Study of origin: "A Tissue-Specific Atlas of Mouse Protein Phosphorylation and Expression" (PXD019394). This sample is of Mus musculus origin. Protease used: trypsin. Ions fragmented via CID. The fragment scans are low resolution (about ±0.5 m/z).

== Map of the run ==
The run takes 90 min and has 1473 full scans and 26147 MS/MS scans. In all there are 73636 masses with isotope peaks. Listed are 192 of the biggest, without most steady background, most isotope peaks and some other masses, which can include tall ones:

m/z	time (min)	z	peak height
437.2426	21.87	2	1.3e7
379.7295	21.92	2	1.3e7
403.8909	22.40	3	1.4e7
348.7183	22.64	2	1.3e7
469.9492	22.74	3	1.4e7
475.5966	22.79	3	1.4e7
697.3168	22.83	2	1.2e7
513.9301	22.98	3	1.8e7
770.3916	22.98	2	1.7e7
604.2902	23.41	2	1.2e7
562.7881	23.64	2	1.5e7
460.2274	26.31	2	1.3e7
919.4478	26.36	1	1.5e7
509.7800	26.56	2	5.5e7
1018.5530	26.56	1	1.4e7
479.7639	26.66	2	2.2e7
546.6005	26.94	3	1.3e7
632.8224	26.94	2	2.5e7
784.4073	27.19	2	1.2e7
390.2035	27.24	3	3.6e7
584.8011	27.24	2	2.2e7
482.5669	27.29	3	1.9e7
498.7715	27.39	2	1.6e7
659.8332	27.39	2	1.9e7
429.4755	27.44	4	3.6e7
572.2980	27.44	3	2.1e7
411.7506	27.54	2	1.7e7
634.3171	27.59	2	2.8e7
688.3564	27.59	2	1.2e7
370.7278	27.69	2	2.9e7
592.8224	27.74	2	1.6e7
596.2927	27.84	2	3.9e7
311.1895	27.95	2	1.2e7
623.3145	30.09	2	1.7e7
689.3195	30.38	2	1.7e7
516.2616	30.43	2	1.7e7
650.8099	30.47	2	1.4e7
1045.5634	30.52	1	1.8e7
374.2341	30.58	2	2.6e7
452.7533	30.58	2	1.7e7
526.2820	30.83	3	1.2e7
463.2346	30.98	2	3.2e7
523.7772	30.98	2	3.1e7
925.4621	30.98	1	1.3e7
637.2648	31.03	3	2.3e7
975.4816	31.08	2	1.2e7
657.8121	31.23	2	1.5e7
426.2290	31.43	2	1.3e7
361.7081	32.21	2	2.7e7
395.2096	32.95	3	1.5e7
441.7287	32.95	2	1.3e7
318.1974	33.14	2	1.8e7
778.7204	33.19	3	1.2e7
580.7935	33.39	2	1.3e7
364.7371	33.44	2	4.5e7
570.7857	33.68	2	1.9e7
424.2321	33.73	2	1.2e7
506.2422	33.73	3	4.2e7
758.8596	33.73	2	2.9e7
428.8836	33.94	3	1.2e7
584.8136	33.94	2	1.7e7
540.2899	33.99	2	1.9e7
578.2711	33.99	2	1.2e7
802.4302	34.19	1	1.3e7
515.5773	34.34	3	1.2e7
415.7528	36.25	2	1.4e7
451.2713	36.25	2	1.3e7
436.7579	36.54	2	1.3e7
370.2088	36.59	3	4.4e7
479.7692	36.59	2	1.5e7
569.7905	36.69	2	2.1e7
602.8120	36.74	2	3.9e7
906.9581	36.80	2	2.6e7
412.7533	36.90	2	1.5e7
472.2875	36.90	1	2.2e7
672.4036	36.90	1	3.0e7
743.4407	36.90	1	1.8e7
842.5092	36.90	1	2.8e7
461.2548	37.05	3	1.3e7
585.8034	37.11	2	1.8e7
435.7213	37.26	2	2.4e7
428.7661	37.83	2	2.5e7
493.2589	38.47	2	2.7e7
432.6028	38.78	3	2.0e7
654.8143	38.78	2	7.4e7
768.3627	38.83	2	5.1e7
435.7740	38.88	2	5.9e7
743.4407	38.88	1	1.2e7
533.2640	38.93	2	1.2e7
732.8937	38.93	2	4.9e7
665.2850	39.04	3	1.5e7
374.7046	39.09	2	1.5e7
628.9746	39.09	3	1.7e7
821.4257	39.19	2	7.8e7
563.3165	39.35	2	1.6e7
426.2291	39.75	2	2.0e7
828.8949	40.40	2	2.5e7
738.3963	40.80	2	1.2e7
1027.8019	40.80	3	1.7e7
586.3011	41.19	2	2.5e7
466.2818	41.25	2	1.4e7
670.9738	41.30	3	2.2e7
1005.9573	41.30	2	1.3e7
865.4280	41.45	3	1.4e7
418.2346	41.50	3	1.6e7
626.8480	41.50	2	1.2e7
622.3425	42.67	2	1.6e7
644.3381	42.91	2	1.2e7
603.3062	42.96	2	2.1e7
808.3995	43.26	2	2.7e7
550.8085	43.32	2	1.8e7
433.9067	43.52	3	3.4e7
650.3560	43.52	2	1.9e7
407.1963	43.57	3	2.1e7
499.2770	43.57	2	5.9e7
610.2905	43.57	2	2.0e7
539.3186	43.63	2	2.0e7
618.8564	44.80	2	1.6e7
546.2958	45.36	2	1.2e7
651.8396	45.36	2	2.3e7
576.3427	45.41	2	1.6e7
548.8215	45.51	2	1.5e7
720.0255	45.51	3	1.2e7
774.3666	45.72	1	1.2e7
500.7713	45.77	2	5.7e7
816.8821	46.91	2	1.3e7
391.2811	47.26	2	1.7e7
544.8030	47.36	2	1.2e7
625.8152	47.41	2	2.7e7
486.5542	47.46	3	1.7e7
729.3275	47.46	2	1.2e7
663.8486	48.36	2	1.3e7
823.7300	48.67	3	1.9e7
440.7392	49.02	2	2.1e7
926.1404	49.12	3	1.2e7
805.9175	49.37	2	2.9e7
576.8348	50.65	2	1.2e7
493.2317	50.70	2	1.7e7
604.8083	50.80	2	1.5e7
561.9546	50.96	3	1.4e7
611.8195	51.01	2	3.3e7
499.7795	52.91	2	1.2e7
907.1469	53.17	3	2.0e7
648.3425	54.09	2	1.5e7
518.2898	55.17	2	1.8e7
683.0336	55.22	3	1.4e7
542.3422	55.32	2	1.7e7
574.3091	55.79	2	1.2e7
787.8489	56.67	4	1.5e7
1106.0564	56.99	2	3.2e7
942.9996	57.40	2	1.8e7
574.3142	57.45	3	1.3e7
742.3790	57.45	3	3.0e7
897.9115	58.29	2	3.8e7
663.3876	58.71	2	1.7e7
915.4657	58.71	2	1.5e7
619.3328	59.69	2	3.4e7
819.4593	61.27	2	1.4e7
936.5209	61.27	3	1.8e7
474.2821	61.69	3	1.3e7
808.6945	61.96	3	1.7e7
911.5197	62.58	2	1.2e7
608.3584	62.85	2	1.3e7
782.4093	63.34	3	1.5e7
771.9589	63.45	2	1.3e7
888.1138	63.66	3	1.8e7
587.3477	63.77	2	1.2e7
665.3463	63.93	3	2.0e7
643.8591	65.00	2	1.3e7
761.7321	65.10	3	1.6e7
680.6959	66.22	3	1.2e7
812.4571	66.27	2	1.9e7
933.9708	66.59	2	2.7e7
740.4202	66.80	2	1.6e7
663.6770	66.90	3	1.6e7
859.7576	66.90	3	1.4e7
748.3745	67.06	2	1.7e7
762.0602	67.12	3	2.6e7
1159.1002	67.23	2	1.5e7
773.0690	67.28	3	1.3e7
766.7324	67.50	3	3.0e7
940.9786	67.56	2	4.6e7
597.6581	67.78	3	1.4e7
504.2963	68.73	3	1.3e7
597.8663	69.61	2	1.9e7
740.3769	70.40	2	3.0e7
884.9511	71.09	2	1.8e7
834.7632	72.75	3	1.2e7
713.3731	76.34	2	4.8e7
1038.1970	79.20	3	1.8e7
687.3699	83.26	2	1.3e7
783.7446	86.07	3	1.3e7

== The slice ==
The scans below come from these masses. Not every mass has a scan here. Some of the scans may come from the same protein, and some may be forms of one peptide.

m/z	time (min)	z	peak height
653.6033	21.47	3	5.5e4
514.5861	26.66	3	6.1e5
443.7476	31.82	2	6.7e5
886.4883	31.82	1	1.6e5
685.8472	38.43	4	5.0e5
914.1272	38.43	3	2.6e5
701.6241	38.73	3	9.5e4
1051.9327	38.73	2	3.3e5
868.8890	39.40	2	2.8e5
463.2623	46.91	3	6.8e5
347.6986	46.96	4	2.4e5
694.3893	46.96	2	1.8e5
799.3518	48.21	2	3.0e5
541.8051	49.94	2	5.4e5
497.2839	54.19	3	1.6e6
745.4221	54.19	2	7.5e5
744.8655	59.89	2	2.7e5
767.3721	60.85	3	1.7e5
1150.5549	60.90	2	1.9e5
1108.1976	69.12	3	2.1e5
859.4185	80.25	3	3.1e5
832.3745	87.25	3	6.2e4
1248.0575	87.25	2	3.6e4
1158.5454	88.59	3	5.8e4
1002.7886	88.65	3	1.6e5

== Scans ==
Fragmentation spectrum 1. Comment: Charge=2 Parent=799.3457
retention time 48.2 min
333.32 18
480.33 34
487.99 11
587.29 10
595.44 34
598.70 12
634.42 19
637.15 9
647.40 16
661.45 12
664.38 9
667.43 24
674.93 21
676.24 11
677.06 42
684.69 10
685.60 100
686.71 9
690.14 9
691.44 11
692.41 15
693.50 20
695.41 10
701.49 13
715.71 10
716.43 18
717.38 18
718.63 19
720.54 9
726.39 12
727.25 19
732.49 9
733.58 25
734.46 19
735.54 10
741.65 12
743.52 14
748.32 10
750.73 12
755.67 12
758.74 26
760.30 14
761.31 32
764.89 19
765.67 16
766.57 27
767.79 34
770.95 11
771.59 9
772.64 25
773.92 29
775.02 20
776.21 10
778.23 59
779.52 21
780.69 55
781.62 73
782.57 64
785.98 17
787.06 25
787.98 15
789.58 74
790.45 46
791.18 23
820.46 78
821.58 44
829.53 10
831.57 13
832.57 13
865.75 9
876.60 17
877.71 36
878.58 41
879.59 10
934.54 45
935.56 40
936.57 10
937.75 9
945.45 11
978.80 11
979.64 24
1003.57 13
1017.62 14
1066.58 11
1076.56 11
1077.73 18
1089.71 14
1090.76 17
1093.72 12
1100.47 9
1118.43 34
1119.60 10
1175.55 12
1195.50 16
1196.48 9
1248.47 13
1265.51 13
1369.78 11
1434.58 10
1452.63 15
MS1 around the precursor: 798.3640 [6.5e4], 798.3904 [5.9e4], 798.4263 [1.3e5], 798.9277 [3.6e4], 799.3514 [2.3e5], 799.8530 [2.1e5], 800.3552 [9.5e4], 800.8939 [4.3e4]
Best hit: IDSSNM(ox)NPQDFWK (probable)
Marked peaks: {"333.32": "y2", "480.33": "y3", "595.44": "y4", "664.38": "b6", "685.60": "y11++", "760.30": "b7-H2O", "778.23": "b7", "820.46": "y6", "821.58": "y6 isotope", "934.54": "y7", "1003.57": "b9", "1100.47": "b10-H2O", "1118.43": "b10", "1119.60": "b10 isotope", "1195.50": "y9", "1196.48": "y9 isotope", "1248.47": "b11-NH3", "1265.51": "b11", "1369.78": "y11", "1434.58": "b12-NH3"}

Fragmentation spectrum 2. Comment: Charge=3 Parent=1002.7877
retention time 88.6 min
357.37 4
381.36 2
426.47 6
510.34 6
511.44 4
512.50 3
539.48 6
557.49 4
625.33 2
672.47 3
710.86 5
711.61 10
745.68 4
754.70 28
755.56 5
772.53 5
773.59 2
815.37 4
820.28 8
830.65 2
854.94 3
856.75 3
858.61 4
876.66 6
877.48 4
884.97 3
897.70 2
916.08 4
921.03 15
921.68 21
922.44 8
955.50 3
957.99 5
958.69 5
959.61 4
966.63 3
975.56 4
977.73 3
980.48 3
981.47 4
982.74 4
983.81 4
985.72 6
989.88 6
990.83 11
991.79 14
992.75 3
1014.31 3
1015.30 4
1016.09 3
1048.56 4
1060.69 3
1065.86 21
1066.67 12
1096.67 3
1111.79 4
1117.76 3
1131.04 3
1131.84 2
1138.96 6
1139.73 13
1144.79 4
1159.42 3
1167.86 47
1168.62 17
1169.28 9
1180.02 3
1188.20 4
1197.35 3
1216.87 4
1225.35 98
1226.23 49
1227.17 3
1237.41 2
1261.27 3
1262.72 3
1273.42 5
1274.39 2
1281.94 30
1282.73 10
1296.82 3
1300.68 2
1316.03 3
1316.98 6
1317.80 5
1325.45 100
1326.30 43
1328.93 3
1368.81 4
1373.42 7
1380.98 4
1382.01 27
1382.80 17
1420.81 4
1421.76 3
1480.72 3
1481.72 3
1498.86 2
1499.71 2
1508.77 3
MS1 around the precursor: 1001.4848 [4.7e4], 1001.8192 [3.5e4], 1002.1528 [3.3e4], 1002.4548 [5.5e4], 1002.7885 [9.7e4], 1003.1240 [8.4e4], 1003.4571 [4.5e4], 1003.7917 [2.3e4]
Best hit: GWLSIDGFTN(deam)YLMSPDC(cam)YIFDPEHK (likely) or GWLSIDGFTNYLMSPDC(cam)YIFDPEHK via the M+1 peak (unlikely)
The extra dalton could be deamidation or an isotope peak.
Marked peaks, taking the likeliest candidate: {"510.34": "y4", "625.33": "y5", "672.47": "b6", "754.70": "y12++", "820.28": "y13++", "957.99": "y15++", "1048.56": "y8", "1065.86": "y17++", "1139.73": "y18++", "1167.86": "y19++", "1225.35": "y20++", "1281.94": "y21++", "1325.45": "y22++", "1382.01": "y23++"}

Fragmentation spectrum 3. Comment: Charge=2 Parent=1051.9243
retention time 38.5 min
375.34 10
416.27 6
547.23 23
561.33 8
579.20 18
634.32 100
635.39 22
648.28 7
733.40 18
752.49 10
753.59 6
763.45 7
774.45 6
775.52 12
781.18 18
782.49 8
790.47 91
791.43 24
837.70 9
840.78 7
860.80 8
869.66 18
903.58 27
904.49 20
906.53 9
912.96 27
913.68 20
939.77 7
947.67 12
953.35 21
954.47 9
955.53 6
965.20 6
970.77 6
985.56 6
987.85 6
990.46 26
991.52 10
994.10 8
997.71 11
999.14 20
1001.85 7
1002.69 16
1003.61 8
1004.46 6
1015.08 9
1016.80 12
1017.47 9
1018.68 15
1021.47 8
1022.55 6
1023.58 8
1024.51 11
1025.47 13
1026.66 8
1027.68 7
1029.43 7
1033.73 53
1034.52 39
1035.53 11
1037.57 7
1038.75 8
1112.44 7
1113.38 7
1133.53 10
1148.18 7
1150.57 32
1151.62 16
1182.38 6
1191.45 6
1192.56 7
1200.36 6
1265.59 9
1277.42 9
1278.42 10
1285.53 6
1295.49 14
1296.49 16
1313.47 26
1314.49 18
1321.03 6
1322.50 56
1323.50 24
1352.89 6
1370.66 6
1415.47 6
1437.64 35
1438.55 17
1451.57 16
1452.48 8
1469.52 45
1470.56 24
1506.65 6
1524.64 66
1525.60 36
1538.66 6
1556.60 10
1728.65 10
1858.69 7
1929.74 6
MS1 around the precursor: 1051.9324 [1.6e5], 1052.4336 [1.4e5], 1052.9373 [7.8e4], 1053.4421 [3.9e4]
Best hit: YDSGGVSN(deam)GDC(cam)SLGVSGDEAR (confident)
Marked peaks: {"375.34": "y3", "547.23": "y5", "561.33": "b6-H2O", "579.20": "b6", "634.32": "y6", "635.39": "y6 isotope", "648.28": "b7-H2O", "733.40": "y7", "781.18": "b8", "790.47": "y8", "791.43": "y8 isotope", "840.78": "y17++", "869.66": "y18++", "903.58": "y9", "904.49": "y9 isotope", "912.96": "y19++", "953.35": "b10", "954.47": "b10 isotope", "990.46": "y10", "991.52": "y10 isotope", "1113.38": "b11", "1133.53": "y11-NH3", "1150.57": "y11", "1151.62": "y11 isotope", "1182.38": "b12-H2O", "1200.36": "b12", "1265.59": "y12", "1285.53": "a13", "1295.49": "b13-H2O", "1296.49": "b13-NH3", "1313.47": "b13", "1314.49": "b13 isotope", "1322.50": "y13", "1323.50": "y13 isotope", "1370.66": "b14", "1437.64": "y14", "1438.55": "y14 isotope", "1451.57": "b15-H2O", "1452.48": "b15-H2O isotope", "1469.52": "b15", "1470.56": "b15 isotope", "1506.65": "y15-H2O", "1524.64": "y15", "1525.60": "y15 isotope", "1538.66": "b16-H2O", "1556.60": "b16", "1728.65": "b18"}

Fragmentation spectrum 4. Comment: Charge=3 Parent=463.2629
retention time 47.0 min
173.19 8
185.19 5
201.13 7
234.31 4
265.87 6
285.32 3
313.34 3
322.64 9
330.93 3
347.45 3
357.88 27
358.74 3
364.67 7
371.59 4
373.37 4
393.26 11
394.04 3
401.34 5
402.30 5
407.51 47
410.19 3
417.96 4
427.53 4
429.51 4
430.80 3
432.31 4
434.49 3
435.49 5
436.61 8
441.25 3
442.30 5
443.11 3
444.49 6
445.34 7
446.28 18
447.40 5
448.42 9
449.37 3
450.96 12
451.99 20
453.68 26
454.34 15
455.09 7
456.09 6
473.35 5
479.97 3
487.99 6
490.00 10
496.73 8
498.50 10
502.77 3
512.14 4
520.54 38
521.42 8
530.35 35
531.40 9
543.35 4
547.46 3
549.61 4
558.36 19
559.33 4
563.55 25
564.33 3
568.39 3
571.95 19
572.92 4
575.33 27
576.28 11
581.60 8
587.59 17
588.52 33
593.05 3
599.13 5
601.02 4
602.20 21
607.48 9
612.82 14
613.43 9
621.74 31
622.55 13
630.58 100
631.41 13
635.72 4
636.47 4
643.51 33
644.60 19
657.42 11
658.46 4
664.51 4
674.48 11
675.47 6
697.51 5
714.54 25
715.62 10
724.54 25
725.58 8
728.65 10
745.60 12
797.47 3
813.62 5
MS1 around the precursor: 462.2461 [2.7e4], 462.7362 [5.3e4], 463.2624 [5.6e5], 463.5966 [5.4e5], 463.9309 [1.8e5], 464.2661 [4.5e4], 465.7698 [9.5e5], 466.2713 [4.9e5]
Best hit: KGYPEVALHFVK (confident)
Marked peaks: {"357.88": "y6++", "393.26": "y3", "407.51": "y7++", "446.28": "b4", "447.40": "b4 isotope", "498.50": "b9++", "520.54": "y9++", "530.35": "y4", "531.40": "y4 isotope", "571.95": "b10++", "575.33": "b5", "576.28": "b5 isotope", "602.20": "y10++", "621.74": "b11++", "630.58": "y11++", "643.51": "y5", "674.48": "b6", "675.47": "b6 isotope", "714.54": "y6", "715.62": "y6 isotope", "813.62": "y7"}

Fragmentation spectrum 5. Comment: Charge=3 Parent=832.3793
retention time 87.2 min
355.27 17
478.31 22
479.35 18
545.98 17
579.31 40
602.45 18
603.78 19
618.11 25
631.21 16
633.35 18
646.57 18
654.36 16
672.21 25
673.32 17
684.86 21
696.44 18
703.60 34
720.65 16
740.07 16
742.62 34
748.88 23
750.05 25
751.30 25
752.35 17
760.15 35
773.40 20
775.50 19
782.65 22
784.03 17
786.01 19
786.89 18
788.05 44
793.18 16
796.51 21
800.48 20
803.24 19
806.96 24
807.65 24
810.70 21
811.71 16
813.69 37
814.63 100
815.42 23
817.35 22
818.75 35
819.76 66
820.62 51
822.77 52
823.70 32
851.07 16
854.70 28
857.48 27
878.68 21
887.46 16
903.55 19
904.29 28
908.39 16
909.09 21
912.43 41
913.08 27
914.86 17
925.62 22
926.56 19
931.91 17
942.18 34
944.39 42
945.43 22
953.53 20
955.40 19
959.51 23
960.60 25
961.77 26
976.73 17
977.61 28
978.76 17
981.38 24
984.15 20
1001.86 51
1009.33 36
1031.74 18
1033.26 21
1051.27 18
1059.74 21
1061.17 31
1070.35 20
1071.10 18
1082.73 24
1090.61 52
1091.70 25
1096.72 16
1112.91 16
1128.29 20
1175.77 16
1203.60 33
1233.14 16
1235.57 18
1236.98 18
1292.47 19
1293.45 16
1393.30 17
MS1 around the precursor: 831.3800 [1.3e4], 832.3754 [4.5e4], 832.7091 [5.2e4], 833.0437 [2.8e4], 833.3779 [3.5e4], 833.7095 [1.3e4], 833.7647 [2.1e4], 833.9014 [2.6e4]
Best hit: ENISEVYAALLGC(cam)MSDYTTDSR (probable)
Marked peaks: {"478.31": "y4", "579.31": "y5", "602.45": "b11++", "631.21": "b12++", "654.36": "b6-H2O", "703.60": "y12++", "742.62": "y6", "760.15": "y13++", "819.76": "b15++", "857.48": "y7", "912.43": "y16++", "944.39": "y8", "945.43": "y8 isotope", "977.61": "b9", "978.76": "b9 isotope", "1009.33": "b18++", "1070.35": "y19++", "1090.61": "b10", "1091.70": "b10 isotope", "1203.60": "b11", "1235.57": "y10", "1292.47": "y11", "1293.45": "y11 isotope"}

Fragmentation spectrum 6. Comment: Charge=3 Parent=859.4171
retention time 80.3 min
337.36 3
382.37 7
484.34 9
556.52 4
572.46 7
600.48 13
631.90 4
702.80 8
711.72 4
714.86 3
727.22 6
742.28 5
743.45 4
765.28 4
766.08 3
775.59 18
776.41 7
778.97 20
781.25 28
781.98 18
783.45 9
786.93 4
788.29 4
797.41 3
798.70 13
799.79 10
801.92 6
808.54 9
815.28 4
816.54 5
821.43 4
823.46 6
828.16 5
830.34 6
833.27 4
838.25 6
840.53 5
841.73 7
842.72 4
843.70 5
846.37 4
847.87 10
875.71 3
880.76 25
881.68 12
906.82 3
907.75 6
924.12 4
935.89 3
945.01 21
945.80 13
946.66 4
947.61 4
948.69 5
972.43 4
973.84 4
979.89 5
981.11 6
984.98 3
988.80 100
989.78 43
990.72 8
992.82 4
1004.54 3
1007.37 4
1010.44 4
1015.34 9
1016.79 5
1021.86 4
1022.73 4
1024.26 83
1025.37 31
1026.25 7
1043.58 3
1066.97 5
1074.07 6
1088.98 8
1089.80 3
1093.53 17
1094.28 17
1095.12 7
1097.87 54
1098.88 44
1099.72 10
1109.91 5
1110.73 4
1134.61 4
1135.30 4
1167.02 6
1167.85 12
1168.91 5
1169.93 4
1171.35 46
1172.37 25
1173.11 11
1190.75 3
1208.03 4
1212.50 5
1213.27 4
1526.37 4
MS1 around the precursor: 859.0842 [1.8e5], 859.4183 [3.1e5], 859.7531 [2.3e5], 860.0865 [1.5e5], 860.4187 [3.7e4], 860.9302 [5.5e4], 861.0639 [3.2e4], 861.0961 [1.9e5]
Best hit: YAFFASEYPLILC(cam)LENHC(cam)SIK via the M+1 peak (possible) or YAFFASEYPLILC(cam)LEN(deam)HC(cam)SIK (unlikely)
The extra dalton could be deamidation or an isotope peak.
Marked peaks, taking the likeliest candidate: {"600.48": "b5", "781.25": "y19+++", "798.70": "y13++ or y20-H2O+++", "880.76": "y14++", "945.01": "y15++", "988.80": "y16++", "1024.26": "y17++", "1097.87": "y18++", "1171.35": "y19++"}

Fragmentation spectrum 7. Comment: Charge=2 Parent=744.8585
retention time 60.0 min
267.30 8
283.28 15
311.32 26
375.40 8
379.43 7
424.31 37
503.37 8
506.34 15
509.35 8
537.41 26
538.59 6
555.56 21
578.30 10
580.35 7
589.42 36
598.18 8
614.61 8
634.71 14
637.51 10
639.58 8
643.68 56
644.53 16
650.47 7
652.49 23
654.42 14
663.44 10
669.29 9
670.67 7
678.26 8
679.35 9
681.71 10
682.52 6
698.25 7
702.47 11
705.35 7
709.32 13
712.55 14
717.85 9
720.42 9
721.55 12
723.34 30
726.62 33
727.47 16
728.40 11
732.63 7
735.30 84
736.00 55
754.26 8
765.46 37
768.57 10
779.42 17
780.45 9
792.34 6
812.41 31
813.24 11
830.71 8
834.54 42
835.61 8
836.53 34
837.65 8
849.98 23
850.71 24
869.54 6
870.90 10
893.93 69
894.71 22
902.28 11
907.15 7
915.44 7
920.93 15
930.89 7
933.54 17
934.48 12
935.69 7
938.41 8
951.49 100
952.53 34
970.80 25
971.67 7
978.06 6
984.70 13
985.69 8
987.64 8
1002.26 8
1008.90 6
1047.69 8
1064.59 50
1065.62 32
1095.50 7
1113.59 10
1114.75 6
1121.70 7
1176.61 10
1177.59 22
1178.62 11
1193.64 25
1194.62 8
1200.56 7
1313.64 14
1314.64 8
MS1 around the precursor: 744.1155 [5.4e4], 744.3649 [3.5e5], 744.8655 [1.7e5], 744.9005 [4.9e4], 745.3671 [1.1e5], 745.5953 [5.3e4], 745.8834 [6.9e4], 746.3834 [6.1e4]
Best hit: YFLLDADM(ox)QSLR via the M+1 peak (probable)
Marked peaks: {"283.28": "a2", "311.32": "b2", "375.40": "y3", "424.31": "b3", "503.37": "y4", "509.35": "a4", "537.41": "b4", "538.59": "b4 isotope", "580.35": "y10-H2O++", "589.42": "y10++", "650.47": "y5", "652.49": "b5", "705.35": "b6-H2O", "723.34": "b6", "735.30": "prec-H2O++", "765.46": "y6", "836.53": "y7", "837.65": "y7 isotope", "951.49": "y8", "952.53": "y8 isotope", "1064.59": "y9", "1065.62": "y9 isotope", "1095.50": "b9-H2O", "1113.59": "b9", "1114.75": "b9 isotope", "1177.59": "y10", "1178.62": "y10 isotope", "1200.56": "b10", "1313.64": "b11", "1314.64": "b11 isotope"}

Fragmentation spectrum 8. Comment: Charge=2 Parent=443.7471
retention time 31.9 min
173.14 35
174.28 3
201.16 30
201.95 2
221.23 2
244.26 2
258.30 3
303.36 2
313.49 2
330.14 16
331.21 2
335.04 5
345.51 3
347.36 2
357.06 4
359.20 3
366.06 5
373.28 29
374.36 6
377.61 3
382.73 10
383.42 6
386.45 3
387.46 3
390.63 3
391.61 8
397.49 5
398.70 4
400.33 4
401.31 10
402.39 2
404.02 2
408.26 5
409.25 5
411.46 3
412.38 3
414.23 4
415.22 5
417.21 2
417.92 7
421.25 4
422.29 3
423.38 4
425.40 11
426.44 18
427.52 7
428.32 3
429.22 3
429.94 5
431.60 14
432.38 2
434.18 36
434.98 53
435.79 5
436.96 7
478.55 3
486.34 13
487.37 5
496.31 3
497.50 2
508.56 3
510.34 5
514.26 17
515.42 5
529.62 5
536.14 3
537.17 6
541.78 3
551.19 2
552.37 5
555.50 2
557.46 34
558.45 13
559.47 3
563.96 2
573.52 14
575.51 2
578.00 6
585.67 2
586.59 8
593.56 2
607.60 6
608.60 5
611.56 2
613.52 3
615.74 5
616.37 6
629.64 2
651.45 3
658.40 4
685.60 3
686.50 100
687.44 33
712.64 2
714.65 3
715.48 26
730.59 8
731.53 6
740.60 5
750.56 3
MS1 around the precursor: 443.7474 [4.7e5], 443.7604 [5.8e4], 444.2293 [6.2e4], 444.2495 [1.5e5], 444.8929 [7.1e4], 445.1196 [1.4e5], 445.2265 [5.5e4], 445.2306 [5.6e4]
Best hit: SLEAIPEK (confident)
Marked peaks: {"173.14": "a2", "201.16": "b2", "330.14": "b3", "373.28": "y3", "374.36": "y3 isotope", "401.31": "b4", "402.39": "b4 isotope", "434.98": "prec-H2O++", "486.34": "y4", "487.37": "y4 isotope", "514.26": "b5", "515.42": "b5 isotope", "557.46": "y5", "558.45": "y5 isotope", "686.50": "y6", "687.44": "y6 isotope"}

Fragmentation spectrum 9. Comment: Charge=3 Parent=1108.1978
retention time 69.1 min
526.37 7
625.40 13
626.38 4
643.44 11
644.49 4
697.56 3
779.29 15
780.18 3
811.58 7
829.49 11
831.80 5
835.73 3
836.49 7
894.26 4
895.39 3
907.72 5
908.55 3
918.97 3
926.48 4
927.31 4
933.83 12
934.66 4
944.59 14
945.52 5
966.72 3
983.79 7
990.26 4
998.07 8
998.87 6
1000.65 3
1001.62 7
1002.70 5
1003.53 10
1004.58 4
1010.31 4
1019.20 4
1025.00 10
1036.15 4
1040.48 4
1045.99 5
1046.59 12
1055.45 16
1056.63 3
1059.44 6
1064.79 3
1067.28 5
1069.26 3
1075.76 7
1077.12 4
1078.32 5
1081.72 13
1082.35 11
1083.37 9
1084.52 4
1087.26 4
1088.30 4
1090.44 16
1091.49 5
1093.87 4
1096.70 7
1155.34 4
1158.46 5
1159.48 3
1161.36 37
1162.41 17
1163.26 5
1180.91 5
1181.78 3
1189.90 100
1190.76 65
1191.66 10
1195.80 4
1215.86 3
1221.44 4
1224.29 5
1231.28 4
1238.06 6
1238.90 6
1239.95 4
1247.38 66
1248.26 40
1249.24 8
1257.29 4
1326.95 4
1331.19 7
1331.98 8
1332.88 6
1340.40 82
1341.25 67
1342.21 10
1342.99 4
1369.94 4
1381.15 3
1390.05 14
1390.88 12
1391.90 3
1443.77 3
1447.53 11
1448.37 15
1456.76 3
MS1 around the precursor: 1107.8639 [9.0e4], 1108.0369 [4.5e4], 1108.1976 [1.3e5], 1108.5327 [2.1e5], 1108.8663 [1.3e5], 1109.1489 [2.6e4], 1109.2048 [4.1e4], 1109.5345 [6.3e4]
Best hit: SVELDVWDGPDN(deam)EPVIYTGHTM(ox)TSQIVFR (possible) or SVELDVWDGPDNEPVIYTGHTM(ox)TSQ(deam)IVFR (unlikely) or SVELDVWDGPDNEPVIYTGHTM(ox)TSQIVFR via the M+1 peak (unlikely)
The extra dalton could be deamidation or an isotope peak.
Marked peaks, taking the likeliest candidate: {"625.40": "b6-H2O", "626.38": "b6-H2O isotope", "643.44": "b6", "779.29": "y13++", "829.49": "b7", "933.83": "y16++", "944.59": "b8", "945.52": "b8 isotope", "1001.62": "b9", "1002.70": "b9 isotope", "1003.53": "y26+++", "1046.59": "y27+++ or y18-H2O++", "1055.45": "y18++", "1161.36": "y20++", "1189.90": "y21++", "1247.38": "y22++", "1340.40": "y23++", "1390.05": "y24++", "1447.53": "y25++"}

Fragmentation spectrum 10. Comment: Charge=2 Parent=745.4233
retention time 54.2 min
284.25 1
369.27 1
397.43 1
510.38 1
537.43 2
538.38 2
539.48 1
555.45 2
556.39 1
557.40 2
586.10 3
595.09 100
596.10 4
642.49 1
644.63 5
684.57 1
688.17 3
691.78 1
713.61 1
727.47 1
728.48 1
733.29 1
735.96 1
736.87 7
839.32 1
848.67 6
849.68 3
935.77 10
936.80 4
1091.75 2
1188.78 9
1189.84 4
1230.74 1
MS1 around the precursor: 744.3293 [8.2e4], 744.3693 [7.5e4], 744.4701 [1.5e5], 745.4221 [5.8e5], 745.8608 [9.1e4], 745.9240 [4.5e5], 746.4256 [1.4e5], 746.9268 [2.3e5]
Best hit: DSVPGVSPQLLHIK (confident)
Marked peaks: {"397.43": "y3", "537.43": "b6-H2O", "555.45": "b6", "586.10": "y11-H2O++", "595.09": "y11++", "642.49": "b7", "644.63": "y12++", "688.17": "y13++", "848.67": "y7", "935.77": "y8", "936.80": "y8 isotope", "1188.78": "y11", "1189.84": "y11 isotope", "1230.74": "b12"}

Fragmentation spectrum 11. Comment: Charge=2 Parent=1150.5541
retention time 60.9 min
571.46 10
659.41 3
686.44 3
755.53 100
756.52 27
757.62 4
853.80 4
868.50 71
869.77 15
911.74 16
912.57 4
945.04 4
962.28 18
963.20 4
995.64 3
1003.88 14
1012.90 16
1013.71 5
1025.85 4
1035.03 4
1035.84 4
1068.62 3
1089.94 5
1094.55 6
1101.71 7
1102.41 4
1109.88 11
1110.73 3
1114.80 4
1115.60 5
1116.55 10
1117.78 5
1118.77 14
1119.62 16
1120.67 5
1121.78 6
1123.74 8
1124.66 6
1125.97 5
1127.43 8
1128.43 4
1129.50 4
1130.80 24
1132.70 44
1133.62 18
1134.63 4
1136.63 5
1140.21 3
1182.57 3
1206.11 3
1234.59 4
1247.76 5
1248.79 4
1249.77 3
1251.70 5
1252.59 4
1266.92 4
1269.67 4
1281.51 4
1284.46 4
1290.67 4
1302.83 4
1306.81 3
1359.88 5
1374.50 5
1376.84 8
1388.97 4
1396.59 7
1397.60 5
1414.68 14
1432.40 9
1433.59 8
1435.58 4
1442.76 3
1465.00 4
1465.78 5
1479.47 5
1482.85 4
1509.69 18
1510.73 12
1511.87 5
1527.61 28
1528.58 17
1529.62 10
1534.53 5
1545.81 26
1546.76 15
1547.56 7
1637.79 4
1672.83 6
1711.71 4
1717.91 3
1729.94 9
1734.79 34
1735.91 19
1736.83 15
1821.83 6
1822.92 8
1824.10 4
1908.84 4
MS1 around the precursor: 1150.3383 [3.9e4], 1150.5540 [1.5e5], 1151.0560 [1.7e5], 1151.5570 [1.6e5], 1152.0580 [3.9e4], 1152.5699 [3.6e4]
Best hit: LYTTSPNM(ox)EESYLPSPDVLK (confident)
Marked peaks: {"571.46": "y5", "755.53": "y7", "756.52": "y7 isotope", "868.50": "y8", "911.74": "y16++", "962.28": "y17++", "1012.90": "y18++", "1101.71": "y10-NH3", "1118.77": "y10", "1182.57": "b10", "1247.76": "y11", "1248.79": "y11 isotope", "1251.70": "b11-H2O", "1269.67": "b11", "1376.84": "y12", "1414.68": "b12-H2O", "1527.61": "b13-H2O", "1528.58": "b13-H2O isotope", "1545.81": "b13", "1546.76": "b13 isotope", "1637.79": "y14", "1711.71": "b15-H2O", "1717.91": "y15-NH3", "1729.94": "b15", "1734.79": "y15", "1735.91": "y15 isotope", "1821.83": "y16", "1822.92": "y16 isotope"}

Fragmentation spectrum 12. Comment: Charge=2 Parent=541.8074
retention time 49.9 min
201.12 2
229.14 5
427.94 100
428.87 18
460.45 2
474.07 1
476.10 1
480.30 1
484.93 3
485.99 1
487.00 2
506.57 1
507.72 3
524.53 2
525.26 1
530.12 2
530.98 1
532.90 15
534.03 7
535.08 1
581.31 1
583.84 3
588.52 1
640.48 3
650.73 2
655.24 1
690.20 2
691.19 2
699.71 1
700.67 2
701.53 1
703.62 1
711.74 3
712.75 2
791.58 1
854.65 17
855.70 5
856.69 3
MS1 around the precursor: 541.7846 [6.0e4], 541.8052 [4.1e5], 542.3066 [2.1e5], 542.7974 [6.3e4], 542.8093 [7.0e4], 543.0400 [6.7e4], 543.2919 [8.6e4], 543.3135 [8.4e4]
Best hit: DSKPGGLPRR (unlikely)
Marked peaks: {"427.94": "y3 or b4", "484.93": "b5", "485.99": "b5 isotope", "532.90": "prec-H2O++"}

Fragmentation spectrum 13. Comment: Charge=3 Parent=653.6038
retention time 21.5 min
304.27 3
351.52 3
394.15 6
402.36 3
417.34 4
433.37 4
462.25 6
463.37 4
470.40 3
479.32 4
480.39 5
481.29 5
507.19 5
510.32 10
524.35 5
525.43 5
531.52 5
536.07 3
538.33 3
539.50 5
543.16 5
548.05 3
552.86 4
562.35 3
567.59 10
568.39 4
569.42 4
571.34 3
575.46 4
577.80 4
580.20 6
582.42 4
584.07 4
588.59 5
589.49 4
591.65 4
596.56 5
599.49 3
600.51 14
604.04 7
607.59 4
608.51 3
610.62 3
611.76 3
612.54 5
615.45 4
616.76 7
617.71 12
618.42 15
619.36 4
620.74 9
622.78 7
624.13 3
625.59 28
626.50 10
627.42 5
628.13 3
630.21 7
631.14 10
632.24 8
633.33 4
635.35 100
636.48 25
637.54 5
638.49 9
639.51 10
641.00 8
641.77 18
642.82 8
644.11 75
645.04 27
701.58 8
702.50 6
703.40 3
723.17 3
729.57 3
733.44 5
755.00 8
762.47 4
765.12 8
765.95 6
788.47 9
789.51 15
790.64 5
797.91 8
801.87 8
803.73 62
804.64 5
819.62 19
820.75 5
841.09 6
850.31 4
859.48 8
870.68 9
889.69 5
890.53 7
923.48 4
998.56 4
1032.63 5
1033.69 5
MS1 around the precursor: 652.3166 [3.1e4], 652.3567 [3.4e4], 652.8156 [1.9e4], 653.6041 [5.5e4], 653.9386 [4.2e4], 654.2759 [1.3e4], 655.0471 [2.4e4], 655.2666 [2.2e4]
Best hit: QLDHESDDADREDEER (probable)
Marked peaks: {"510.32": "y8++", "625.59": "y10++", "641.77": "b11++"}

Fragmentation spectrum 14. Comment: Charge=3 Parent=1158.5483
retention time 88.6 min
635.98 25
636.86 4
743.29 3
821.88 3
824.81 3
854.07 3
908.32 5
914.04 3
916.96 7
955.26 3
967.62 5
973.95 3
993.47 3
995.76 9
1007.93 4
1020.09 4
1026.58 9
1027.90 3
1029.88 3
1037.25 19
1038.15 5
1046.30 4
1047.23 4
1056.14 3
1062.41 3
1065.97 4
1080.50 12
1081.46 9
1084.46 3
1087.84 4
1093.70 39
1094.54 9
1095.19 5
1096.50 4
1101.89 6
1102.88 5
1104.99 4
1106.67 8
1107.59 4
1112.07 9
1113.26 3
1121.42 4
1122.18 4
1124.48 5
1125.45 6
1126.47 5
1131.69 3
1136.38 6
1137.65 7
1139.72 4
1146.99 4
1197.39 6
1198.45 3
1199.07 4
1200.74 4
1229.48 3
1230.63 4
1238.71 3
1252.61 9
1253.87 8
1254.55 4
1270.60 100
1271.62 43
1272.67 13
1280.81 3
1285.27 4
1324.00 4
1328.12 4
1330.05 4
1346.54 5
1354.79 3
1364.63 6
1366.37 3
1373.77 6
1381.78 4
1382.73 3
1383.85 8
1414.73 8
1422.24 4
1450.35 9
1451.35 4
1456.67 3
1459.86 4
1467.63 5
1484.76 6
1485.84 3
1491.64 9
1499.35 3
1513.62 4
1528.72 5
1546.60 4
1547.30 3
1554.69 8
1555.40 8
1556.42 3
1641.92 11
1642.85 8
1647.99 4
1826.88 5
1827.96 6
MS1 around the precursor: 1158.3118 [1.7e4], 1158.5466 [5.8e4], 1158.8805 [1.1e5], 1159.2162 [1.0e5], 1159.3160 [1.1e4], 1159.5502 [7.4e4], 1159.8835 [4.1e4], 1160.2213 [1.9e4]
Best hit: FVVLDDDYIGDEFIGQYTIPFEC(cam)LQTGYR (probable)
Marked peaks: {"635.98": "y10++", "967.62": "b8", "995.76": "b17++", "1026.58": "y8", "1037.25": "b18-H2O++", "1047.23": "y17++", "1080.50": "b9", "1081.46": "b9 isotope", "1093.70": "b19-H2O++", "1137.65": "b10", "1252.61": "b11", "1270.60": "y10", "1271.62": "y10 isotope", "1381.78": "b12", "1382.73": "b12 isotope", "1383.85": "y11", "1484.76": "y12", "1485.84": "y12 isotope", "1528.72": "b13", "1641.92": "b14", "1642.85": "b14 isotope", "1647.99": "y13", "1826.88": "b16", "1827.96": "b16 isotope"}

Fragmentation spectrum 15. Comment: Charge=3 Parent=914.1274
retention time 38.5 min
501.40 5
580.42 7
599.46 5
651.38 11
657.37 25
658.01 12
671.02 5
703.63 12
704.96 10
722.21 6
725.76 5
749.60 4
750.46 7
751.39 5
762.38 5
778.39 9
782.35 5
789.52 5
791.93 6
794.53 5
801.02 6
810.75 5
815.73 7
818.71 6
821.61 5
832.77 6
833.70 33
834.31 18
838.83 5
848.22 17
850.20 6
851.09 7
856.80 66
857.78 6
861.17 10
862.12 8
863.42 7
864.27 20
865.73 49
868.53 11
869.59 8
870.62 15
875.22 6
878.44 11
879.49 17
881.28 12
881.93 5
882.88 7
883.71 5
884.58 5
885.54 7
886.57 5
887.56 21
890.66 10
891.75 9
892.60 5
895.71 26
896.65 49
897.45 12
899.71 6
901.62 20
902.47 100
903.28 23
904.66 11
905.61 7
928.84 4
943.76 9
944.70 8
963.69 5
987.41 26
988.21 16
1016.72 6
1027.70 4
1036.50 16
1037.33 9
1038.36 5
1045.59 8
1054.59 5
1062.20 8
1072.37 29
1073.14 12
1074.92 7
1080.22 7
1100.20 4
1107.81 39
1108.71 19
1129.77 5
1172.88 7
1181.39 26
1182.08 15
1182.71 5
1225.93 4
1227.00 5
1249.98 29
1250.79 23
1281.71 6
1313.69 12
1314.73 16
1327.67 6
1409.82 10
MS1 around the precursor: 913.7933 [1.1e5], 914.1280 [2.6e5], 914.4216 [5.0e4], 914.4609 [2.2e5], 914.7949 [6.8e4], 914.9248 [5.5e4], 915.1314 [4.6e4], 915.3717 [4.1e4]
Best hit: QIHFAAVSC(cam)GLNKPGTENSEAQKPR via the M+1 peak (probable)
Marked peaks: {"599.46": "y5", "651.38": "b6-NH3", "657.37": "y12++", "704.96": "b13-H2O++", "762.38": "b14++", "778.39": "y14++", "833.70": "y23+++", "863.42": "y16++", "943.76": "y17++", "987.41": "y18++", "1036.50": "y19++", "1062.20": "b20-H2O++", "1072.37": "y20++", "1107.81": "y21++", "1181.39": "y22++", "1249.98": "y23++", "1313.69": "y12"}

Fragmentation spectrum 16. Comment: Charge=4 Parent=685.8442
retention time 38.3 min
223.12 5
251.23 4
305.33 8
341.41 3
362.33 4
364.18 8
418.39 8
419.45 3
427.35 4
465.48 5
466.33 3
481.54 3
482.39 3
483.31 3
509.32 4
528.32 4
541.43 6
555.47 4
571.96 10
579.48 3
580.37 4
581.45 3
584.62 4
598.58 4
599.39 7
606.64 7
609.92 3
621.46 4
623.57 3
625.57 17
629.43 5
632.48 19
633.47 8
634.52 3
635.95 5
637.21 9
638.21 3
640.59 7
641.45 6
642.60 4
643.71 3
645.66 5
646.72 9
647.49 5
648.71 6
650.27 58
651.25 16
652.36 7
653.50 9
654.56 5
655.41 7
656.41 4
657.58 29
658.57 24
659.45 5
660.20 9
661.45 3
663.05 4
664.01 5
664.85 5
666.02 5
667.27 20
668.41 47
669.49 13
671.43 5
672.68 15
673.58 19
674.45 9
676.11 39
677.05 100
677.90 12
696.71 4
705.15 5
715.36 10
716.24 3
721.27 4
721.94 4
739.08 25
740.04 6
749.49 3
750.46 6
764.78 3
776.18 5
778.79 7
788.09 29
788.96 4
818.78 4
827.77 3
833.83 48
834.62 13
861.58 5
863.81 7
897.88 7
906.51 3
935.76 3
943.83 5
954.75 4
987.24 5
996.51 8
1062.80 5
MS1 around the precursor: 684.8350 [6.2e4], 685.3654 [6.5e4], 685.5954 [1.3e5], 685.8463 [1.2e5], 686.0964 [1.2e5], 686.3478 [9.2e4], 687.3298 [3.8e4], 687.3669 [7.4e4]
Best hit: QIHFAAVSC(cam)GLN(deam)KPGTENSEAQKPR (probable)
Marked peaks: {"528.32": "y4", "599.39": "y5", "650.27": "b12++", "657.58": "y12++", "668.41": "b6", "669.49": "b6 isotope", "788.09": "y22+++", "833.83": "y23+++", "996.51": "b9-H2O"}

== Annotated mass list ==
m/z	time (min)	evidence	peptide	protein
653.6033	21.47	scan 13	QLDHESDDADREDEER	Dmxl2
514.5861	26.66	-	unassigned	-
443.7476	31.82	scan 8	SLEAIPEK	Plcl2
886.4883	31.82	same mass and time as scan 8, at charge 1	SLEAIPEK	Plcl2
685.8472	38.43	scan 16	QIHFAAVSC(cam)GLN(deam)KPGTENSEAQKPR	Plcl2
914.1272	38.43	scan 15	QIHFAAVSC(cam)GLNKPGTENSEAQKPR via the M+1 peak	Plcl2
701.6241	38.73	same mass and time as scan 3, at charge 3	YDSGGVSN(deam)GDC(cam)SLGVSGDEAR	Plcl2
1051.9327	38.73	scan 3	YDSGGVSN(deam)GDC(cam)SLGVSGDEAR	Plcl2
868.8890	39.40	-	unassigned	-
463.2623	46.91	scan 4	KGYPEVALHFVK	Copa
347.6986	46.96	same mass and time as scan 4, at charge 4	KGYPEVALHFVK	Copa
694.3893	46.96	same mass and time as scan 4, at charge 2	KGYPEVALHFVK	Copa
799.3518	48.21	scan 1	IDSSNM(ox)NPQDFWK	Plcl2
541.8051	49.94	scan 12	DSKPGGLPRR (only a guess)	Plcl2, if the peptide is right
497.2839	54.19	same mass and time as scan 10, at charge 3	DSVPGVSPQLLHIK	Plcl2
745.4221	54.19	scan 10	DSVPGVSPQLLHIK	Plcl2
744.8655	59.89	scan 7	YFLLDADM(ox)QSLR via the M+1 peak	Plcl2
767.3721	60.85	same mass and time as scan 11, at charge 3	LYTTSPNM(ox)EESYLPSPDVLK	Plcl2
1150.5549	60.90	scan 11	LYTTSPNM(ox)EESYLPSPDVLK	Plcl2
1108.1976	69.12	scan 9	SVELDVWDGPDN(deam)EPVIYTGHTM(ox)TSQIVFR (uncertain)	Plcl2
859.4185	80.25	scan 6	YAFFASEYPLILC(cam)LENHC(cam)SIK via the M+1 peak (uncertain)	Plcl2, if the peptide is right
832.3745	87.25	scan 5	ENISEVYAALLGC(cam)MSDYTTDSR	Tbcd
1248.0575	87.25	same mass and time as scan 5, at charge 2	ENISEVYAALLGC(cam)MSDYTTDSR	Tbcd
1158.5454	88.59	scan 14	FVVLDDDYIGDEFIGQYTIPFEC(cam)LQTGYR	Plcl2
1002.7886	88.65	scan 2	GWLSIDGFTN(deam)YLMSPDC(cam)YIFDPEHK (uncertain)	Plcl2

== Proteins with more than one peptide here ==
- Scans 1, 2, 3, 7, 8, 9, 10, 11, 14, 15 and 16: 10 peptides of Inactive phospholipase C-like protein 2 (Plcl2, Q8K394). These scans cover residues 50-70, 163-174, 399-423, 470-498, 544-563, 683-695, 747-760, 830-858, 1088-1112 and 1114-1121 of its 1128 residues. Scans 6 and 12 may belong here too.